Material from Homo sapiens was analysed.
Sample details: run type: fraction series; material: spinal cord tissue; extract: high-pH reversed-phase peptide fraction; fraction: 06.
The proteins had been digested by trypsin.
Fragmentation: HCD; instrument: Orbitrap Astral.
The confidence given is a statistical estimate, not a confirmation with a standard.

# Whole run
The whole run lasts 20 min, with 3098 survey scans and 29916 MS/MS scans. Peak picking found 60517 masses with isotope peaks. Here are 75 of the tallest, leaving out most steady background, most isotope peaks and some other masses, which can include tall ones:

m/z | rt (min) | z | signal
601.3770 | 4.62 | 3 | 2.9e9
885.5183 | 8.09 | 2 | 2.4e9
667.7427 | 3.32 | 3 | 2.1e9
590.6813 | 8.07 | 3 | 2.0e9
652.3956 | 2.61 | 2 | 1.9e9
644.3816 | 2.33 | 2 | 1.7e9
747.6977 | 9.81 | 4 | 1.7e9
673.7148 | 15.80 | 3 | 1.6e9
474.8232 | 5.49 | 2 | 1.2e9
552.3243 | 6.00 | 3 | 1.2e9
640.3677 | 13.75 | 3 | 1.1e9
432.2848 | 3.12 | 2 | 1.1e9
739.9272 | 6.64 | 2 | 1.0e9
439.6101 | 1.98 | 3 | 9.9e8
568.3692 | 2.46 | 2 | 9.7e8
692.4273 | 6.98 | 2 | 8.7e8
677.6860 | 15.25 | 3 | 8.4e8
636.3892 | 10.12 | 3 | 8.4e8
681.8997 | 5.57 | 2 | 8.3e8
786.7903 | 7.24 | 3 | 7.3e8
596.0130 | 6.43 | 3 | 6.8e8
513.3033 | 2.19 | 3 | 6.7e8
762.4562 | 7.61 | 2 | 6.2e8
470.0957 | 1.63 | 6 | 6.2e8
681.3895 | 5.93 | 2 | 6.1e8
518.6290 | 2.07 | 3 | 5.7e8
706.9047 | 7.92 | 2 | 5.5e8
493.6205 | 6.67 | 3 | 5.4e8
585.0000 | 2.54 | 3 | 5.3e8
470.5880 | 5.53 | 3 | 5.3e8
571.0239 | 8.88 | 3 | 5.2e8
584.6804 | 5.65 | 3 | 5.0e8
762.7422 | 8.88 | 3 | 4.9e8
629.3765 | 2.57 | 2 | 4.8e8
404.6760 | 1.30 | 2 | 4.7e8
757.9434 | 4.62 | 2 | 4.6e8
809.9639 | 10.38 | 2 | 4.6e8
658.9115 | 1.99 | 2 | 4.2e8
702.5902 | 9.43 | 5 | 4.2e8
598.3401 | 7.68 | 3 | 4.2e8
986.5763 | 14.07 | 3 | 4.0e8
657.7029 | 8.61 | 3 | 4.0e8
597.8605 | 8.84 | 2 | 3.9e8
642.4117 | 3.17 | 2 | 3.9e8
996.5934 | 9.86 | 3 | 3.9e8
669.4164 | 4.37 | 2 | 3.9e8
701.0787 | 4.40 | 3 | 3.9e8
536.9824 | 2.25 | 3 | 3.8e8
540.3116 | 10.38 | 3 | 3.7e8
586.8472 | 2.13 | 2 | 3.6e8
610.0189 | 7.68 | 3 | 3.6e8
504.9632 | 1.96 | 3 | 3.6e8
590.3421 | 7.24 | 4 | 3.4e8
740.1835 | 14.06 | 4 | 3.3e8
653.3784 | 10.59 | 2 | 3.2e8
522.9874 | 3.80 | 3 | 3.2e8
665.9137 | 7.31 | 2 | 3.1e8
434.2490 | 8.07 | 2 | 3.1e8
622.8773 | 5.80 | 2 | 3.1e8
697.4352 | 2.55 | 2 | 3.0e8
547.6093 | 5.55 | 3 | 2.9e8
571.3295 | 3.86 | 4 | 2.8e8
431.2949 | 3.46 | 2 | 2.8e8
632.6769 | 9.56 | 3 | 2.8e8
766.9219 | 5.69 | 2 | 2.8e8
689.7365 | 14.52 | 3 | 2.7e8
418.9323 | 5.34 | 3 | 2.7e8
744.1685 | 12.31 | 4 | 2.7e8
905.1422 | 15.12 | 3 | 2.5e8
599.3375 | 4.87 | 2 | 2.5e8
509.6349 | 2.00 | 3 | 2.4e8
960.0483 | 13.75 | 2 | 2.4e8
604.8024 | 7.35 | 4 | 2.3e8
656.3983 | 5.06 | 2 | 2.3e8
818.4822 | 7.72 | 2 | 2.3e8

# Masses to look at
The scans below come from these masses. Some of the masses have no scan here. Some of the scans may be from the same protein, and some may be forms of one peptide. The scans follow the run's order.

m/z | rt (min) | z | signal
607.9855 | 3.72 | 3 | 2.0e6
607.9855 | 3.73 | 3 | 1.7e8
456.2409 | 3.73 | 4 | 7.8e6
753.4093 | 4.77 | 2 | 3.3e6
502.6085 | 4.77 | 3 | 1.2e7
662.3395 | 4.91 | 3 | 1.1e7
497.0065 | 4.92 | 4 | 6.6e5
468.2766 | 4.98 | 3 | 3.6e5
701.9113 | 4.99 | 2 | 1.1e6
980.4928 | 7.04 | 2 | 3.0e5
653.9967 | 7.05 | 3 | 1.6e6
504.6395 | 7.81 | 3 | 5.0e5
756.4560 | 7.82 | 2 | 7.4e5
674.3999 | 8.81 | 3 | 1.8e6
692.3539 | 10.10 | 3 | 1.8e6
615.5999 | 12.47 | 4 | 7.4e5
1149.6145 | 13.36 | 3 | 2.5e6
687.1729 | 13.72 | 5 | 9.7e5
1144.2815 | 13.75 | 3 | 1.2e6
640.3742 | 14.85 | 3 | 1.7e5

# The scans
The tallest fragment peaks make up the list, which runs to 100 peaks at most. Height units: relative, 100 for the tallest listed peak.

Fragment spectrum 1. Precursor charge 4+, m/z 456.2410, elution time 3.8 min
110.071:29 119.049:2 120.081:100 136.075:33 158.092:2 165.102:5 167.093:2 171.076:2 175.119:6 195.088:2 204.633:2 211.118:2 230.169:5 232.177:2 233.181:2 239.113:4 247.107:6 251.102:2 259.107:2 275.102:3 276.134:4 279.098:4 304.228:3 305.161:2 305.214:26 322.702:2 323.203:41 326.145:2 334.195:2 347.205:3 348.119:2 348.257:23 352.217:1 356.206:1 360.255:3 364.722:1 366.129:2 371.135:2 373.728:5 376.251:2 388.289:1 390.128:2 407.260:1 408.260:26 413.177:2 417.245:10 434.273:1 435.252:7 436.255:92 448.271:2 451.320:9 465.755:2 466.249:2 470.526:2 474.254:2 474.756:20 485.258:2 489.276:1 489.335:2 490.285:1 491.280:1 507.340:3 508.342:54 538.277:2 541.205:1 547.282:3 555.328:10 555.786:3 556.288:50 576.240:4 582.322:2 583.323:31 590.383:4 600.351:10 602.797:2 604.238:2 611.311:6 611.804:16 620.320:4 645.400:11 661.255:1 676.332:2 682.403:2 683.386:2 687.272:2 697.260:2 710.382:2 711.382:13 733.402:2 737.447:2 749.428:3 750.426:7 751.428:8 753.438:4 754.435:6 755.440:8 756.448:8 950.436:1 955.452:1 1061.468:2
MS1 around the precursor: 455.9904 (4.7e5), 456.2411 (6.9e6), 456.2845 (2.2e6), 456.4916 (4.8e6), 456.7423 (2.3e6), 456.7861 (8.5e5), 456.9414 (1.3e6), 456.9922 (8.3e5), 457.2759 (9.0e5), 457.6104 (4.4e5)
Marked peaks:
ion	m/z
y1 +K[+304.2071]	451.320
y2 +G	508.342
y3 +H	645.400
y3++	323.203
y4++ +T	373.728
y5++ +S	417.245
y6++ +D	474.756
y7++ +Y	556.288
y8++ +Q	620.320
b1 +[+304.2071]-M	436.255
b2 +F	583.323
b3 +Q	711.382
y4-H2O++	364.722
y6-H2O++	465.755
y7-H2O++	547.282
y8-H2O++	611.311
y8-NH3++	611.804
a1	408.260
a2	555.328
a3	683.386
internal-HG-CO	167.093
internal-HG	195.088
internal-TH-CO	211.118
internal-TH	239.113
internal-YD-CO	251.102
internal-FQ	276.134
internal-YD	279.098
internal-STH	326.145
internal-YDS-H2O	348.119
internal-YDS	366.129
imm. H	110.071
imm. F	120.081
imm. Y	136.075
whole tag	305.214
Peptide matches:
1. [+304.2071]-MFQYDSTHGK[+304.2071] [firm, 99%]
From: Glyceraldehyde-3-phosphate dehydrogenase (GAPDH, P04406)

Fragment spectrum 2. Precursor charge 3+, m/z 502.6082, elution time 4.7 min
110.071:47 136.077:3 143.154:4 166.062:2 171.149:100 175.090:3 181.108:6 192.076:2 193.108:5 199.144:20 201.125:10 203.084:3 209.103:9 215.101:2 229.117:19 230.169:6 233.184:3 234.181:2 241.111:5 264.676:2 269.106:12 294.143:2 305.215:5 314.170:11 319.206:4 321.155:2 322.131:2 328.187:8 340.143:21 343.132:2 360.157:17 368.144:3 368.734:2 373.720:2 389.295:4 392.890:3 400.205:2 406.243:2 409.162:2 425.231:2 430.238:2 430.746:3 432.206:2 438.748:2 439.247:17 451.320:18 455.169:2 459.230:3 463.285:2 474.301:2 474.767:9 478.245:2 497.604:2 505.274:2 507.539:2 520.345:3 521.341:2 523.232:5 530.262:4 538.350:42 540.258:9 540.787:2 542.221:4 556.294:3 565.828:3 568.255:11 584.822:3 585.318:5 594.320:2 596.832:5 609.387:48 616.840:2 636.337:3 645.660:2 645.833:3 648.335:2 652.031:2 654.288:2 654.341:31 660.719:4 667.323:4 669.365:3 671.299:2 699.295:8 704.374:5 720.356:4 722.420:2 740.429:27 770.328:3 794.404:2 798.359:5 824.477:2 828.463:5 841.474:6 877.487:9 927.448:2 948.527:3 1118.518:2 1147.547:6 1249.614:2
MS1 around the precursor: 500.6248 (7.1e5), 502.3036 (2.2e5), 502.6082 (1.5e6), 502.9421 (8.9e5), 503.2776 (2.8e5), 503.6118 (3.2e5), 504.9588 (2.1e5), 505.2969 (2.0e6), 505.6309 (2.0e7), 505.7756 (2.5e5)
Marked peaks:
ion	m/z
y1 +K[+304.2071]	451.320
y2 +S	538.350
y3 +A	609.387
y4 +M	740.429
y5 +H	877.487
y5++	439.247
y6 +A	948.527
y6++	474.767
y8++ +LM	596.832
y9++ +D	654.341
b2 +VV	199.144
b3 +D	314.170
y2-H2O	520.345
y4-H2O	722.420
y5-H2O++	430.238
y9-NH3++	645.833
a2	171.149
internal-MA-CO	175.090
internal-AH-CO	181.108
internal-DL-CO	201.125
internal-MA	203.084
internal-AH	209.103
internal-VD	215.101
internal-DL	229.117
internal-HM-CO	241.111
internal-HM	269.106
internal-VDL	328.187
internal-MAH	340.143
internal-DLM	360.157
internal-VDLM	459.230
imm. H	110.071
whole tag	305.215
Peptide matches:
1. VVDLMAHMASK[+304.2071] [firm, 99%]
From: Glyceraldehyde-3-phosphate dehydrogenase (GAPDH, P04406)

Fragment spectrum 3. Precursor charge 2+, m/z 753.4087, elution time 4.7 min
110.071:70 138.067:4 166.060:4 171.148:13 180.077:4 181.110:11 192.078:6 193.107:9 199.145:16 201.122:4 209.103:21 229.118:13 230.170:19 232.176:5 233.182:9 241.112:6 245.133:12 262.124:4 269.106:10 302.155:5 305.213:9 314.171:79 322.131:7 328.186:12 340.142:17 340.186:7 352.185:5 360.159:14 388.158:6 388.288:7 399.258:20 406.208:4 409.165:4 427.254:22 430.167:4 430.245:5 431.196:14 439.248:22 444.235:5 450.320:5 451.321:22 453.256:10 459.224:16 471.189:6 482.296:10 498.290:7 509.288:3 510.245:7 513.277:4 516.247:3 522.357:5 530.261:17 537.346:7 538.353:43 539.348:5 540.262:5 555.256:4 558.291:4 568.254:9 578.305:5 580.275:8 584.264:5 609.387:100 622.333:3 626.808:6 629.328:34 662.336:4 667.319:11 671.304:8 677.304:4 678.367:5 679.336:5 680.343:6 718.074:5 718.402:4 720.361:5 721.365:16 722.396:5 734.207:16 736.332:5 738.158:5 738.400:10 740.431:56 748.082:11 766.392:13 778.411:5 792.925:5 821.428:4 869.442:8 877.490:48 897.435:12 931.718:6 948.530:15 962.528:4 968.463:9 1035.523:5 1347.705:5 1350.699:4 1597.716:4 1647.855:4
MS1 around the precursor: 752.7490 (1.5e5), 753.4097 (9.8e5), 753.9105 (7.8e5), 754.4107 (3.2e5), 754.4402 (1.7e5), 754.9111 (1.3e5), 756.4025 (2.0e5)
Same neutral mass as scan 2, in a different charge state and at about the same time. Shared peaks include scan 2's b3, y1, y2, y3, y4, y5, y5++ and y6.
Marked peaks:
ion	m/z
y1 +K[+304.2071]	451.321
y2 +S	538.353
y3 +A	609.387
y4 +M	740.431
y5 +H	877.490
y5++	439.248
y6 +A	948.530
b2 +VV	199.145
b3 +D	314.171
b4 +L	427.254
b5 +M	558.291
b6 +A	629.328
b7 +H	766.392
b8 +M	897.435
b9 +A	968.463
y5-H2O++	430.245
a2	171.148
a4	399.258
a7	738.400
a8	869.442
internal-AH-CO	181.110
internal-DL-CO	201.122
internal-AH	209.103
internal-DL	229.118
internal-HM-CO	241.112
internal-LM	245.133
internal-HM	269.106
internal-VDL	328.186
internal-MAH	340.142
internal-DLM	360.159
internal-DLMA	431.196
internal-VDLM	459.224
imm. H	110.071
whole tag	305.213
Peptide matches:
1. VVDLMAHMASK[+304.2071] [firm, 99%]
From: Glyceraldehyde-3-phosphate dehydrogenase (GAPDH, P04406)

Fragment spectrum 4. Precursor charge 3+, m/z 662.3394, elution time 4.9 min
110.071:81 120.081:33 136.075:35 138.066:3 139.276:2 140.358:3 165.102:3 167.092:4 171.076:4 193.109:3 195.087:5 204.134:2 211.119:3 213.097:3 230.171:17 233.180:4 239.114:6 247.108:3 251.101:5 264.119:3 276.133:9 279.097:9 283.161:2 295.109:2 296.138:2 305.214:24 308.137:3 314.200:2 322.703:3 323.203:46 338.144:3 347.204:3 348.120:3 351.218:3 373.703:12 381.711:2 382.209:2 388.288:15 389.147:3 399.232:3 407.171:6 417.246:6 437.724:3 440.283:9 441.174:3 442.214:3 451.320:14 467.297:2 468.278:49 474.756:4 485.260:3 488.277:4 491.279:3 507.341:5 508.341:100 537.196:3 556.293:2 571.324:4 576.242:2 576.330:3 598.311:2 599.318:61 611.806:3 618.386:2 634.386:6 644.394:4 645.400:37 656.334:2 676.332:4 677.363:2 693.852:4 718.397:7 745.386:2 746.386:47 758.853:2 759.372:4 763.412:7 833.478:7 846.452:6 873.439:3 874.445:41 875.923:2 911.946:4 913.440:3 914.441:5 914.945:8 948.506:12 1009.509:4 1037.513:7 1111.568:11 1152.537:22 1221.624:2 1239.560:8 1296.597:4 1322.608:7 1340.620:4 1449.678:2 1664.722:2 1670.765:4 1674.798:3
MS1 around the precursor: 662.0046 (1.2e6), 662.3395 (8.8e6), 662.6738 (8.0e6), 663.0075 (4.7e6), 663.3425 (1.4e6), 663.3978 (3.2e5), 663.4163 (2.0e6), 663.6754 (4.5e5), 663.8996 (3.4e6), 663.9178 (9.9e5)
Relative to scan 1, this peptide measures about 163.06 Da heavier. Recurring here: scan 1's y1, y2, y3, y3++, y5++, y6++ and y7++. Moved by the same mass: scan 1's b1 to 599.318 (b2 here), b2 to 746.386 (b3 here), b3 to 874.445 (b4 here).
Marked peaks:
ion	m/z
y1 +K[+304.2071]	451.320
y2 +G	508.341
y3 +H	645.400
y3++	323.203
y5 +ST	833.478
y5++	417.246
y6 +D	948.506
y6++	474.756
y7 +Y	1111.568
y7++	556.293
y9++ +FQ	693.852
y10++ +M	759.372
b1 +[+304.2071]-Y	468.278
b2 +M	599.318
b3 +F	746.386
b4 +Q	874.445
b5 +Y	1037.513
b6 +D	1152.537
b7 +S	1239.560
b8 +T	1340.620
y8-H2O	1221.624
y8-NH3++	611.806
b8-H2O	1322.608
b10-H2O++	758.853
a1	440.283
a2	571.324
a3	718.397
a4	846.452
a5	1009.509
precursor-H2O+++	656.334
internal-HG-CO	167.092
internal-HG	195.087
internal-TH-CO	211.119
internal-TH	239.114
internal-YD-CO	251.101
internal-FQ	276.133
internal-YD	279.097
internal-THG	296.138
internal-DSTH	441.174
imm. H	110.071
imm. F	120.081
imm. Y	136.075
whole tag	305.214
Peptide matches:
1. [+304.2071]-YMFQYDSTHGK[+304.2071] [firm, 99%]
From: Glyceraldehyde-3-phosphate dehydrogenase (GAPDH, P04406)

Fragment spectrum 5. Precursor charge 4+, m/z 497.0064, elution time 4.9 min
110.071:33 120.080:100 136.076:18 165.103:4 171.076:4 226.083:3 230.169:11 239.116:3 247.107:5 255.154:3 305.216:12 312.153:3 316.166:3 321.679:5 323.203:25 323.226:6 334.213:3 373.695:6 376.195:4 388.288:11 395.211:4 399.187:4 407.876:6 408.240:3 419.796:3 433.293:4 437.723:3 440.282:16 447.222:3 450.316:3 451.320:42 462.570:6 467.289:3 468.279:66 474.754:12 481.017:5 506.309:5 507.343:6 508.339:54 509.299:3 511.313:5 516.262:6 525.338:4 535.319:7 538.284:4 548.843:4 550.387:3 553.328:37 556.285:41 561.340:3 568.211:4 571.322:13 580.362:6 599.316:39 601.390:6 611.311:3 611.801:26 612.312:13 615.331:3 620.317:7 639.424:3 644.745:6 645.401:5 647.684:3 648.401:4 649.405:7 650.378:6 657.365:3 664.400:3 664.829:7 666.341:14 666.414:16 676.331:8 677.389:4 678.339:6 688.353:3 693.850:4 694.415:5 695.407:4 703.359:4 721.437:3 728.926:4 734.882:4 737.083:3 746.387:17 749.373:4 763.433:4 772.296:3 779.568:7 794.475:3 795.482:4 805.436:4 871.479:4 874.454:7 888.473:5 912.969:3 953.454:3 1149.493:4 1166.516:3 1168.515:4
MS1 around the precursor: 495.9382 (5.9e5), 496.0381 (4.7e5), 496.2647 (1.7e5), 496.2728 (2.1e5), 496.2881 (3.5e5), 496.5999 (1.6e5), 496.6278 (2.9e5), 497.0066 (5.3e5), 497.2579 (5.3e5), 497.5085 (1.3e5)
The same neutral mass as scan 4, at another charge and at about the same time. Shared peaks include scan 4's b4, y1, y2, y3, y3++, y6++, y7++ and y9++.
Marked peaks:
ion	m/z
y1 +K[+304.2071]	451.320
y2 +G	508.339
y3 +H	645.401
y3++	323.203
y6++ +DST	474.754
y7++ +Y	556.285
y8++ +Q	620.317
y9++ +F	693.850
b1 +[+304.2071]-Y	468.279
b2 +M	599.316
b3 +F	746.387
b4 +Q	874.454
y5-H2O++	408.240
y8-H2O++	611.311
y8-NH3++	611.801
a1	440.282
a2	571.322
internal-TH	239.116
imm. H	110.071
imm. F	120.080
imm. Y	136.076
whole tag	305.216
Peptide matches:
1. [+304.2071]-YMFQYDSTHGK[+304.2071] [firm, 99%]
From: Glyceraldehyde-3-phosphate dehydrogenase (GAPDH, P04406)

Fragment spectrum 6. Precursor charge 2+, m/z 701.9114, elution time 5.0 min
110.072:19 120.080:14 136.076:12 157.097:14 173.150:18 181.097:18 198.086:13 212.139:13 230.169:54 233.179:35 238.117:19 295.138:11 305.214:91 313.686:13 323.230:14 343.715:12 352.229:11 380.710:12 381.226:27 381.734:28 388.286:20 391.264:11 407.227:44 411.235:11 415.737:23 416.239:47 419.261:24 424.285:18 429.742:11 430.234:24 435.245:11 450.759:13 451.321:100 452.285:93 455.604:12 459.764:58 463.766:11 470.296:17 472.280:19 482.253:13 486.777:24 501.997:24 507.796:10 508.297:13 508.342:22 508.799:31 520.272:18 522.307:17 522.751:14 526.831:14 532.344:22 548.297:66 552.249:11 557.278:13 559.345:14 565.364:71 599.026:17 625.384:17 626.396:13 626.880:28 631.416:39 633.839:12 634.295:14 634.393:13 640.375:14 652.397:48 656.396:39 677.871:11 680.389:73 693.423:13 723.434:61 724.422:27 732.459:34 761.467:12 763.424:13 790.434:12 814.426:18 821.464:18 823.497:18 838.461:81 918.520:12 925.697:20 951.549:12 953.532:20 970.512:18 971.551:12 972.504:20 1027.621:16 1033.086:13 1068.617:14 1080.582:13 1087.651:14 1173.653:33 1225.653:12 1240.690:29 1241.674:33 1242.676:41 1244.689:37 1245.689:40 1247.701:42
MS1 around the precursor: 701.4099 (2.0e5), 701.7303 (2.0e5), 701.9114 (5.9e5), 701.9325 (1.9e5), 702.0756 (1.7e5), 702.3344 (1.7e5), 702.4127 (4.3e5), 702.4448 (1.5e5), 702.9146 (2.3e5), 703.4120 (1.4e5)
Marked peaks:
ion	m/z
y1 +K[+304.2071]	451.321
y3 +SN	652.397
y4 +A	723.434
y6 +ID	951.549
b1 +[+304.2071]-F	452.285
b2 +I	565.364
b3 +D	680.389
b5 +AS	838.461
y3-H2O	634.393
a1	424.285
imm. F	120.080
whole tag	305.214
Peptide matches:
1. [+304.2071]-FIDASNK[+304.2071] [firm, 98%]
From: Ankyrin repeat and SAM domain-containing protein 1A (ANKS1A, Q92625)

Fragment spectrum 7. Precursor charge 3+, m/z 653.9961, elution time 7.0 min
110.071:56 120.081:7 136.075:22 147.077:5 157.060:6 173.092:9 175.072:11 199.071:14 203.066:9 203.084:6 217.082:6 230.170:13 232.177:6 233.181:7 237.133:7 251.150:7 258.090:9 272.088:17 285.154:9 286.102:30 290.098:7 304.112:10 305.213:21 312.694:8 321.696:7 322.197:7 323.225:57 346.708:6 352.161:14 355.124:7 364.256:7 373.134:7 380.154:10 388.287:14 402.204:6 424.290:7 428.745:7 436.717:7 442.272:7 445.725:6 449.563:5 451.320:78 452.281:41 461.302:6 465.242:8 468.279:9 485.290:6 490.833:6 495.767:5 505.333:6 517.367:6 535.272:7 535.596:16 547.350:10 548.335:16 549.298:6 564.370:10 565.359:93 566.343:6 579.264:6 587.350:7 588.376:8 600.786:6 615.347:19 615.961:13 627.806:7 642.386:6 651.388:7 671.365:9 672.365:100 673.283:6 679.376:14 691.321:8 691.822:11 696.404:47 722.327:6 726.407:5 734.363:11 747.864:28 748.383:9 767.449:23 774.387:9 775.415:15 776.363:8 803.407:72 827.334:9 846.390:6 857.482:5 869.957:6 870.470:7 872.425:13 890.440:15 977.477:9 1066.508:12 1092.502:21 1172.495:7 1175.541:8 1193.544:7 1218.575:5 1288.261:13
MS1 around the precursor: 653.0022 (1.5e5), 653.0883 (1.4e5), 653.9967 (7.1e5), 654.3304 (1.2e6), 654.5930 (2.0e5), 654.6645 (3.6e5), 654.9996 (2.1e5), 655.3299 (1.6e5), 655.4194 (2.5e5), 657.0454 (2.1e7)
Marked peaks:
ion	m/z
y1 +K[+304.2071]	451.320
y2 +N	565.359
y3 +M	696.404
y4 +A	767.449
b1 +[+304.2071]-F	452.281
b2 +Y	615.347
b3 +G	672.365
b4 +M	803.407
b5 +S	890.440
b6 +S	977.477
b7 +D	1092.502
b8 +T	1193.544
y2-H2O	547.350
y2-NH3	548.335
y3-NH3	679.376
b5-H2O	872.425
b8-H2O	1175.541
a1	424.290
a2	587.350
a4	775.415
internal-SS-CO	147.077
internal-SS-H2O	157.060
internal-TA	173.092
internal-SS	175.072
internal-DT-H2O	199.071
internal-SD	203.066
internal-AM	203.084
internal-DT	217.082
internal-SSD-H2O	272.088
internal-SDT-H2O	286.102
internal-SSD	290.098
internal-SDT	304.112
imm. F	120.081
imm. Y	136.075
whole tag	305.213
Peptide matches:
1. [+304.2071]-FYGMSSDTAMNK[+304.2071] [firm, 99%]
From: GMP reductase 1 (GMPR, P36959)

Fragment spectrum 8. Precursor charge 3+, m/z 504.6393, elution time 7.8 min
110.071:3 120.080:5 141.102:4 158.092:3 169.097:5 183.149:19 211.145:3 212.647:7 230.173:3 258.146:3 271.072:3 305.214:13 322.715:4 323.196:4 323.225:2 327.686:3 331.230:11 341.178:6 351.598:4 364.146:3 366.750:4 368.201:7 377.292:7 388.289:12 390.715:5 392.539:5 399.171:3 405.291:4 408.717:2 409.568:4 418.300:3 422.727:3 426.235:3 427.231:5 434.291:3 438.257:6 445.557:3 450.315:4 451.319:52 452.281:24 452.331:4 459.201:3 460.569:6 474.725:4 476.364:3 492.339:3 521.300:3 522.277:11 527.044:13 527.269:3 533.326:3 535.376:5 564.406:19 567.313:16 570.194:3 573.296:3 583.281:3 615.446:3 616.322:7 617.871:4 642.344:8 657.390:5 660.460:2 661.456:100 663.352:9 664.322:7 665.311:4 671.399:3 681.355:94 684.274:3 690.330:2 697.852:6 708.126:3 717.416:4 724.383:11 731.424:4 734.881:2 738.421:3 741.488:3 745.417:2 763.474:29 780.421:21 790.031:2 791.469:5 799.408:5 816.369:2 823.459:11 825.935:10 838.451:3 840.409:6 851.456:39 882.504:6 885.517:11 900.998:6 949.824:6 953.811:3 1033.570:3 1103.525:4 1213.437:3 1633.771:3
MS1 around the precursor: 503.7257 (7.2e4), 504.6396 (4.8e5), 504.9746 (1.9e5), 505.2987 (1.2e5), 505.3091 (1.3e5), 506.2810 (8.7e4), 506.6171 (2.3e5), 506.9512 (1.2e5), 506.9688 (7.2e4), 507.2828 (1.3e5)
Marked peaks:
ion	m/z
y1 +K[+304.2071]	451.319
y2 +L	564.406
y3 +P	661.456
y3++	331.230
y4++ +A	366.750
b1 +[+304.2071]-F	452.281
b2 +N[+0.9840]	567.313
b3 +N	681.355
b4 +V	780.421
b5 +A	851.456
y1-NH3	434.291
y3-NH3++	322.715
b3-NH3	664.322
a5	823.459
internal-AP-CO	141.102
internal-AP	169.097
internal-PL-CO	183.149
internal-PL	211.145
imm. F	120.080
whole tag	305.214
Peptide matches:
1. [+304.2071]-FN[+0.9840]NVAPLK[+304.2071] [firm, 98%]
From: Contactin-associated protein 1 (CNTNAP1, P78357)

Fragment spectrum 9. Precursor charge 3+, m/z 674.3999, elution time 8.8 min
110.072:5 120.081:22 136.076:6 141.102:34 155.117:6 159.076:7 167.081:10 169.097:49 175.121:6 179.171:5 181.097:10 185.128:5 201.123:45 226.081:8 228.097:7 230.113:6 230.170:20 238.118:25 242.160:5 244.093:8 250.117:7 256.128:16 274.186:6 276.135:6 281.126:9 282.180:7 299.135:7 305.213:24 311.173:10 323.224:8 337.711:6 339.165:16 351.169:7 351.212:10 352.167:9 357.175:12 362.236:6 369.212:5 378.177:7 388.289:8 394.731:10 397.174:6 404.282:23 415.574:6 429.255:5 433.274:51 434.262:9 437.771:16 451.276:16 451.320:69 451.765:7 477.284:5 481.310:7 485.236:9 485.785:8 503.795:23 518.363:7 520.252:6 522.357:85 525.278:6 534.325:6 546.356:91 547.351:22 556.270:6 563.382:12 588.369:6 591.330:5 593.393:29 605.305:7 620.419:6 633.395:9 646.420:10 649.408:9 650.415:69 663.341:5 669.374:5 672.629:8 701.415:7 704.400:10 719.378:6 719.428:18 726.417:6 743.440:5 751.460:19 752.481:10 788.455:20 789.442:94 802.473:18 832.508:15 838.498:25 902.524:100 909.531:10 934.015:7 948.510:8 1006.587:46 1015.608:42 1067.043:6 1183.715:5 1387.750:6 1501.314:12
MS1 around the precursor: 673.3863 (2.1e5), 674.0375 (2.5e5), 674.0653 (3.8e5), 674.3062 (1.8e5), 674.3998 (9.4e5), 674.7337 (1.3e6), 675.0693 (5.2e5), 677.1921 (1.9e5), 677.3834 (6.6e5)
Marked peaks:
ion	m/z
y1 +K[+304.2071]	451.320
y2 +A	522.357
y3 +A	593.393
y4 +G	650.415
y5 +T	751.460
y6 +S	838.498
y7 +A	909.531
y8 +P	1006.587
y8++	503.795
b1 +[+304.2071]-G	362.236
b2 +A	433.274
b3 +L	546.356
b5 +QN[+0.9840]	789.442
b6 +I	902.524
b7 +I	1015.608
y4-NH3	633.395
a3	518.363
internal-PA-CO	141.102
internal-AS	159.076
internal-PA	169.097
internal-AL	185.128
internal-TGA	230.113
internal-PAS-H2O	238.118
internal-QN[+0.9840]	244.093
internal-PAS	256.128
internal-IPA	282.180
internal-LQN[+0.9840]	357.175
internal-IPAS	369.212
internal-PASTGA	485.236
whole tag	305.213
Peptide matches:
1. [+304.2071]-GALQN[+0.9840]IIPASTGAAK[+304.2071] [good, 95%]
From: Glyceraldehyde-3-phosphate dehydrogenase (GAPDH, P04406)

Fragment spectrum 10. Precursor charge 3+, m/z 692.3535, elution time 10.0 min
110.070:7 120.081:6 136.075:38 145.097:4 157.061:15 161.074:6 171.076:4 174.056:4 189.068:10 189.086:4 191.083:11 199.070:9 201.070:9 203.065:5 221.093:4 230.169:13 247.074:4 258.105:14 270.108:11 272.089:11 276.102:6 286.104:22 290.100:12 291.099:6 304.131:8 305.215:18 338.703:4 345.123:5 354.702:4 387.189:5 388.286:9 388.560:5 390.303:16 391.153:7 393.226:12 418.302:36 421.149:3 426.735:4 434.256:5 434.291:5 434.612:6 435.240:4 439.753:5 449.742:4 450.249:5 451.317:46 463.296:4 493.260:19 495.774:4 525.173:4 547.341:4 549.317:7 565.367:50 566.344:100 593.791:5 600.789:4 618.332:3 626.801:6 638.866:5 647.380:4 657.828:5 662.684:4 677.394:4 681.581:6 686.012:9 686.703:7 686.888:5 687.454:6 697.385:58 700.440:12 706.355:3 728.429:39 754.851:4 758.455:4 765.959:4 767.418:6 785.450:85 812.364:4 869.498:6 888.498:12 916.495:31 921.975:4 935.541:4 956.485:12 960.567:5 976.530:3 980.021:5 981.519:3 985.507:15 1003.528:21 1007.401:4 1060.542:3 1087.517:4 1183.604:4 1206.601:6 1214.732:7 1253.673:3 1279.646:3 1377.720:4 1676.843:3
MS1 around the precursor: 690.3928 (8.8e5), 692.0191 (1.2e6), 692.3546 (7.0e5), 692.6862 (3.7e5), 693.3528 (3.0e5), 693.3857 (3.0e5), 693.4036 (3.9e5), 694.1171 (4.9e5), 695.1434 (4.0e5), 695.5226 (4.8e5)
Marked peaks:
ion	m/z
y1 +K[+304.2071]	451.317
y2 +N[+0.9840]	566.344
y3 +M	697.385
y5++ +TA	435.240
b1 +[+304.2071]-L	418.302
b2 +F	565.367
b3 +Y	728.429
b4 +G	785.450
b5 +M	916.495
b6 +S	1003.528
y1-NH3	434.291
y2-NH3	549.317
b6-H2O	985.507
a1	390.303
a3	700.440
a5	888.498
precursor-H2O+++	686.012
internal-GM-CO	161.074
internal-GM	189.068
internal-SD	203.065
internal-YG	221.093
internal-MN[+0.9840]	247.074
internal-SSD-H2O	272.089
internal-GMS	276.102
internal-SSD	290.100
internal-TAM	304.131
imm. F	120.081
imm. Y	136.075
whole tag	305.215
Peptide matches:
1. [+304.2071]-LFYGMSSDTAMN[+0.9840]K[+304.2071] as its M+1 isotope [good, 90%]
From: GMP reductase 1 (GMPR, P36959)

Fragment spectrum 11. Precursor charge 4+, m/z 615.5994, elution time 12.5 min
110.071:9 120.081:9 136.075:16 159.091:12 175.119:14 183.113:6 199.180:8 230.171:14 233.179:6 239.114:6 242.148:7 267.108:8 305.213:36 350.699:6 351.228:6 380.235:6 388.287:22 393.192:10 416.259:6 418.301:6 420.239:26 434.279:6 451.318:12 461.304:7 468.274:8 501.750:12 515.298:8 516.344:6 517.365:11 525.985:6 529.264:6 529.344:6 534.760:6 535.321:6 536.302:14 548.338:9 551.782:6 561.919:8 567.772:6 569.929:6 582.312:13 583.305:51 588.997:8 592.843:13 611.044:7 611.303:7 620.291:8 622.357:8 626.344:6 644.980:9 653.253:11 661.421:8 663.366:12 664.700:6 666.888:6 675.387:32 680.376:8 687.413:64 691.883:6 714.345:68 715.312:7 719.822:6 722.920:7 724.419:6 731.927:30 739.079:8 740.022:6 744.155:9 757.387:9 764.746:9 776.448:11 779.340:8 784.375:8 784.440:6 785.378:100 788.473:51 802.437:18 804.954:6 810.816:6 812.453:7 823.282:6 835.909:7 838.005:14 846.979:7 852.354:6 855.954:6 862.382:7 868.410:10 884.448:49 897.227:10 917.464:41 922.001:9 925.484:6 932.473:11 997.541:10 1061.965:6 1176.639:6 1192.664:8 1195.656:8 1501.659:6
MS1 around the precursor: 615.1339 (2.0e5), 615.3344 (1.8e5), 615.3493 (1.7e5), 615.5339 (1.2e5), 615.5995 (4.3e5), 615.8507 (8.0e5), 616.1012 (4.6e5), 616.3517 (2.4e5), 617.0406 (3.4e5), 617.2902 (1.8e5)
Marked peaks:
ion	m/z
y1 +R	175.119
y3 +QL	416.259
y4 +L	529.344
y6 +GT	687.413
y7 +D	802.437
y8 +D	917.464
y9++ +K[+304.2071]	675.387
y10++ +I	731.927
y11++ +L	788.473
y11+++	525.985
y12++ +V	838.005
b1 +[+304.2071]-D	420.239
b2 +Y	583.305
b3 +M	714.345
b4 +A	785.378
b5 +V	884.448
b6 +L	997.541
y7-H2O	784.440
y10-H2O++	722.920
a4	757.387
internal-LQ	242.148
internal-K[+304.2071]D	548.338
internal-IK[+304.2071]D	661.421
internal-IK[+304.2071]DD	776.448
imm. Y	136.075
whole tag	305.213
Peptide matches:
1. [+304.2071]-DYMAVLIK[+304.2071]DDGTLQLR [firm, 99%]
From: Contactin-associated protein 1 (CNTNAP1, P78357)

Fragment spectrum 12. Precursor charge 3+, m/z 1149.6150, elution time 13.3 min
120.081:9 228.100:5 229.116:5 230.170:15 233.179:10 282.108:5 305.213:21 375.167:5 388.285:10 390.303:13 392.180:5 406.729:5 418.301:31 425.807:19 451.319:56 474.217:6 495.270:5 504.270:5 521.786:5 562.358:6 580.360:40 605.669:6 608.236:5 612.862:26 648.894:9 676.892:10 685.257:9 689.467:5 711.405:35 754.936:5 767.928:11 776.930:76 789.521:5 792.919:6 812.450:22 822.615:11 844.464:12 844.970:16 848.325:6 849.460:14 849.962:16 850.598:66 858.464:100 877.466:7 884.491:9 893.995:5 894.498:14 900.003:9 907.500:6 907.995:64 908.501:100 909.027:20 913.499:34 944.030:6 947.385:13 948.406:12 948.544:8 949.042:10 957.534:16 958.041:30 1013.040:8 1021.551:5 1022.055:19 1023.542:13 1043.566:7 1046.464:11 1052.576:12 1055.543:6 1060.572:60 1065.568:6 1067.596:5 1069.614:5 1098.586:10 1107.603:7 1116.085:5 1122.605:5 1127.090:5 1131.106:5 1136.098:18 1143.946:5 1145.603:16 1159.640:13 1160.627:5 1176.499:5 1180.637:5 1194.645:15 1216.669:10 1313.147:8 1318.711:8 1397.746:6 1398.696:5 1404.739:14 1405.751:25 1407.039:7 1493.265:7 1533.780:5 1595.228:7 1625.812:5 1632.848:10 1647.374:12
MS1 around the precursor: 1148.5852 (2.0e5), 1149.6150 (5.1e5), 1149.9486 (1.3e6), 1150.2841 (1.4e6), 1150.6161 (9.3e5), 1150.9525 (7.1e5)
Marked peaks:
ion	m/z
y1 +K[+304.2071]	451.319
y2 +E	580.360
y3 +M	711.405
y4 +T	812.450
y4++	406.729
y5 +T	913.499
y6 +F	1060.572
y7 +V	1159.640
y8 +G	1216.669
y10 +ST	1404.739
y11 +E	1533.780
y12 +V	1632.848
b1 +[+304.2071]-I	418.301
b2 +K[+304.2071]	850.598
b2++	425.807
b5++ +W[+15.9949]GD	612.862
b7++ +AG	676.892
b9++ +AE	776.930
b10++ +Y	858.464
b11++ +V	907.995
b12++ +V	957.534
b13++ +E	1022.055
b14++ +S	1065.568
b15++ +T	1116.085
y2-H2O	562.358
y6-H2O++	521.786
b9-H2O++	767.928
b10-H2O++	849.460
b10-NH3++	849.962
b12-H2O++	948.544
b13-H2O++	1013.040
b16-NH3++	1136.098
a1	390.303
a2	822.615
precursor-NH3+++	1143.946
internal-VE	229.116
internal-EYV	392.180
imm. F	120.081
whole tag	305.213
b11++ isotope	908.501
b12-H2O++ isotope	949.042
b12++ isotope	958.041
Peptide matches:
1. [+304.2071]-IK[+304.2071]W[+15.9949]GDAGAEYVVESTGVFTTMEK[+304.2071] [fair, 70%]
2. other [speculative, 30%]
From: Glyceraldehyde-3-phosphate dehydrogenase (GAPDH, P04406), if the peptide is right

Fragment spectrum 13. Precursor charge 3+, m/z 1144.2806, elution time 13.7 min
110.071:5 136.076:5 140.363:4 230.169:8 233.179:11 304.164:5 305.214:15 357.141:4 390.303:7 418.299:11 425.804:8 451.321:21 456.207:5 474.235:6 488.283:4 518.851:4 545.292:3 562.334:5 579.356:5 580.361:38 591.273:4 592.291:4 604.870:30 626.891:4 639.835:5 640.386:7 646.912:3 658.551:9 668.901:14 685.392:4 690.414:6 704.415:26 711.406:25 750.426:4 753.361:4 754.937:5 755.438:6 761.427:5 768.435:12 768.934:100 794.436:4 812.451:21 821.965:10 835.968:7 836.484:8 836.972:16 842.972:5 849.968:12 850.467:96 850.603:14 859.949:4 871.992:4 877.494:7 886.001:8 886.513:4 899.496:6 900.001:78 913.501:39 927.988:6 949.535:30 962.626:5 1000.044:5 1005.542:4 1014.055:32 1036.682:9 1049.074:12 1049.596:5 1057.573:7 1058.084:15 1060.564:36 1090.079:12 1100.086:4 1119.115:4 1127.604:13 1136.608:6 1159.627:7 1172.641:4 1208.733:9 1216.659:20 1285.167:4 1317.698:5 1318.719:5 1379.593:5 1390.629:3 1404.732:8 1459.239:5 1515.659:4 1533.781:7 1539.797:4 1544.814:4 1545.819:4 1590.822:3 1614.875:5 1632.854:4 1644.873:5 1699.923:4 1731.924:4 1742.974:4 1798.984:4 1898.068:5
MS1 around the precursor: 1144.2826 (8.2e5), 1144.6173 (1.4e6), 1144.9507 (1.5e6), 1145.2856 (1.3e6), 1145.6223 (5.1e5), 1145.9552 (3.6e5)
Marked peaks:
ion	m/z
y1 +K[+304.2071]	451.321
y2 +E	580.361
y3 +M	711.406
y4 +T	812.451
y5 +T	913.501
y6 +F	1060.564
y7 +V	1159.627
y8 +G	1216.659
y9 +T	1317.698
y10 +S	1404.732
y11 +E	1533.781
y12 +V	1632.854
y13 +V	1731.924
b1 +[+304.2071]-I	418.299
b2 +K[+304.2071]	850.603
b2++	425.804
b3 +W	1036.682
b3++	518.851
b5 +GD	1208.733
b5++	604.870
b6++ +A	640.386
b7++ +G	668.901
b8++ +A	704.415
b9++ +E	768.934
b10 +Y	1699.923
b10++	850.467
b11 +V	1798.984
b11++	900.001
b12 +V	1898.068
b12++	949.535
b13++ +E	1014.055
b14++ +S	1057.573
b16++ +TG	1136.608
y4-H2O	794.436
b13-NH3++	1005.542
b14-NH3++	1049.074
b16-H2O++	1127.604
a1	390.303
internal-GVF	304.164
imm. Y	136.076
whole tag	305.214
Peptide matches:
1. [+304.2071]-IK[+304.2071]WGDAGAEYVVESTGVFTTMEK[+304.2071] [firm, 99%]
From: Glyceraldehyde-3-phosphate dehydrogenase (GAPDH, P04406)

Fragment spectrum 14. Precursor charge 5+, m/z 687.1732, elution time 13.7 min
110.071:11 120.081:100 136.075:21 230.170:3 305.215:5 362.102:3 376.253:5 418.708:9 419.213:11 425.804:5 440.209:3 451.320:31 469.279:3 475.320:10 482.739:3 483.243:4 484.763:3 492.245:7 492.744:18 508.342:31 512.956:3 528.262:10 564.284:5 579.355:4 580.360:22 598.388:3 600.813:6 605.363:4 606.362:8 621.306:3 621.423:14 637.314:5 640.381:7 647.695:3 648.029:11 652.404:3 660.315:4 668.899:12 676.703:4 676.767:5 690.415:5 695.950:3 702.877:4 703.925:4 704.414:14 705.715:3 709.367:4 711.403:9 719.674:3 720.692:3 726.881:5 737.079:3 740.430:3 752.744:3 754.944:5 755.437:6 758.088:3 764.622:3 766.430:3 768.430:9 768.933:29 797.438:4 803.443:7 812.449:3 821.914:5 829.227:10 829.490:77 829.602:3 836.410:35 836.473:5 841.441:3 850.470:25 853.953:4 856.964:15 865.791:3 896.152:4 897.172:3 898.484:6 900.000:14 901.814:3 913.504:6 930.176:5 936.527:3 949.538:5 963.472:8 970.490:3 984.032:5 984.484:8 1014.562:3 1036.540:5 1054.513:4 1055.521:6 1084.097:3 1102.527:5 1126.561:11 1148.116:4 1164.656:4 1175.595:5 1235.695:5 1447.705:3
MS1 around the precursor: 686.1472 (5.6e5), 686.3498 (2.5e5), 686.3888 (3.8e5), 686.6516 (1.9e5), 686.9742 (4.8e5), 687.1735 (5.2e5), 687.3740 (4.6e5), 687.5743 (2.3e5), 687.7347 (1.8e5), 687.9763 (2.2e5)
Marked peaks:
ion	m/z
y1 +K[+304.2071]	451.320
y2 +E	580.360
y3 +M	711.403
y4 +T	812.449
y5 +T	913.504
y10++	702.877
b2++ +[+304.2071]-IK[+304.2071]	425.804
b6++	640.381
b7++ +G	668.899
b8++ +A	704.414
b9++ +E	768.933
b10++ +Y	850.470
b11++ +V	900.000
b12++ +V	949.538
imm. F	120.081
imm. Y	136.075
whole tag	305.215
Peptide matches:
1. [+304.2071]-IK[+304.2071]WGDAGAEYVVESTGVFTTMEK[+304.2071] as its M+1 isotope [firm, 99%]
From: Glyceraldehyde-3-phosphate dehydrogenase (GAPDH, P04406)

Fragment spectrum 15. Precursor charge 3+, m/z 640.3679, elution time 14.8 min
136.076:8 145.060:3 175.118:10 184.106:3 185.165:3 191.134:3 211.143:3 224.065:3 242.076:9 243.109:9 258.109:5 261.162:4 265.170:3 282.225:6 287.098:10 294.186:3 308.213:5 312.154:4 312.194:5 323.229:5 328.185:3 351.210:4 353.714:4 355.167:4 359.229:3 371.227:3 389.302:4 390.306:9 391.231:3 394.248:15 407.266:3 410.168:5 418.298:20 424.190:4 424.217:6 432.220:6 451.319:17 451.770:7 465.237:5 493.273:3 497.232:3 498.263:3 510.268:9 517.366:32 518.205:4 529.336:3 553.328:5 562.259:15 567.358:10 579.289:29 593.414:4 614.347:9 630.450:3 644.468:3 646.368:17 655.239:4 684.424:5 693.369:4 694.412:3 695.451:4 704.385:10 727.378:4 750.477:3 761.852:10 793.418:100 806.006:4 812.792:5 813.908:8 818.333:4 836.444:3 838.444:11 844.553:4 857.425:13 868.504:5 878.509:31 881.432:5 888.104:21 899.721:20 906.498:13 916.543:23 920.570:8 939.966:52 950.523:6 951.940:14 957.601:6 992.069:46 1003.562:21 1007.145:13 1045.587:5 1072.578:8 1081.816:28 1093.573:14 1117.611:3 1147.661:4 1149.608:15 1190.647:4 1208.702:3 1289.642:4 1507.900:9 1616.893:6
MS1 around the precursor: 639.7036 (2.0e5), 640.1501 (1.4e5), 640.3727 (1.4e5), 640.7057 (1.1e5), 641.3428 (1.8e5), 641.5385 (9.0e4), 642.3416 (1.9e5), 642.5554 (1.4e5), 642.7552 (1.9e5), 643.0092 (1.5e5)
Marked peaks:
ion	m/z
y1 +R	175.118
y3 +QE	432.220
y4 +F	579.289
y6 +TI	793.418
y7 +I	906.498
y8 +P	1003.562
y9 +N	1117.611
y11 +N[+0.9840]G	1289.642
b1 +[+304.2071]-L	418.298
b2 +V	517.366
b3 +I	630.450
b6 +N[+0.9840]GN	916.543
y4-NH3	562.259
y8-H2O++	493.273
a1	390.306
internal-N[+0.9840]GN	287.098
internal-PIT	312.194
internal-VIN[+0.9840]	328.185
Peptide matches:
1. [+304.2071]-LVIN[+0.9840]GNPITIFQER [good, 90%]
2. [+304.2071]-LVINGN[+0.9840]PITIFQER [speculative, 10%]
From: Glyceraldehyde-3-phosphate dehydrogenase (GAPDH, P04406)

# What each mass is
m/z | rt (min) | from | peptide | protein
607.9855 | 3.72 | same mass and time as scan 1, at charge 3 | [+304.2071]-MFQYDSTHGK[+304.2071] | GAPDH
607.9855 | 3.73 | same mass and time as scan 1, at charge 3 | [+304.2071]-MFQYDSTHGK[+304.2071] | GAPDH
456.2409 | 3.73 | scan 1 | [+304.2071]-MFQYDSTHGK[+304.2071] | GAPDH
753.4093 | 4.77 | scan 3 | VVDLMAHMASK[+304.2071] | GAPDH
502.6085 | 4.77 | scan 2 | VVDLMAHMASK[+304.2071] | GAPDH
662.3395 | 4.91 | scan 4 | [+304.2071]-YMFQYDSTHGK[+304.2071] | GAPDH
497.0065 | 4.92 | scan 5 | [+304.2071]-YMFQYDSTHGK[+304.2071] | GAPDH
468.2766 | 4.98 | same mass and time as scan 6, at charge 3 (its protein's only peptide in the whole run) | [+304.2071]-FIDASNK[+304.2071] | ANKS1A (rests on one peptide)
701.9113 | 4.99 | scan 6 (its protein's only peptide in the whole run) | [+304.2071]-FIDASNK[+304.2071] | ANKS1A (rests on one peptide)
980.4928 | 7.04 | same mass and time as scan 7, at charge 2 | [+304.2071]-FYGMSSDTAMNK[+304.2071] | GMPR
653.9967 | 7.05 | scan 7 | [+304.2071]-FYGMSSDTAMNK[+304.2071] | GMPR
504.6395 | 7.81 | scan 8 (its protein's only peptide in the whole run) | [+304.2071]-FN[+0.9840]NVAPLK[+304.2071] | CNTNAP1 (rests on one peptide)
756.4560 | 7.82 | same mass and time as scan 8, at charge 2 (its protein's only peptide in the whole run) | [+304.2071]-FN[+0.9840]NVAPLK[+304.2071] | CNTNAP1 (rests on one peptide)
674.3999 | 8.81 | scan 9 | [+304.2071]-GALQN[+0.9840]IIPASTGAAK[+304.2071] | GAPDH
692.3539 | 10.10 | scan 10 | [+304.2071]-LFYGMSSDTAMN[+0.9840]K[+304.2071] as its M+1 isotope | GMPR
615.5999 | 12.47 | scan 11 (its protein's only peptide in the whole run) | [+304.2071]-DYMAVLIK[+304.2071]DDGTLQLR | CNTNAP1 (rests on one peptide)
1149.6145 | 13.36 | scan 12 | [+304.2071]-IK[+304.2071]W[+15.9949]GDAGAEYVVESTGVFTTMEK[+304.2071] (uncertain) | GAPDH, if the peptide is right
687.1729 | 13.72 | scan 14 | [+304.2071]-IK[+304.2071]WGDAGAEYVVESTGVFTTMEK[+304.2071] as its M+1 isotope | GAPDH
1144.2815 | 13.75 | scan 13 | [+304.2071]-IK[+304.2071]WGDAGAEYVVESTGVFTTMEK[+304.2071] | GAPDH
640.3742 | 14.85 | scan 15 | [+304.2071]-LVIN[+0.9840]GNPITIFQER (site uncertain) | GAPDH

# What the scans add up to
- Scans 1, 2, 3, 4, 5, 9, 13, 14 and 15: 6 peptides of Glyceraldehyde-3-phosphate dehydrogenase (GAPDH, P04406). These scans cover residues 45-55, 67-80, 85-107, 201-215 and 324-334 of its 335 residues. Scan 12 may belong here too.
- Scans 7 and 10: 2 peptides of GMP reductase 1 (GMPR, P36959). These scans cover residues 265-277 of its 345 residues.
- Scans 8 and 11: 2 peptides of Contactin-associated protein 1 (CNTNAP1, P78357). These scans cover residues 1106-1121 and 1215-1222 of its 1384 residues.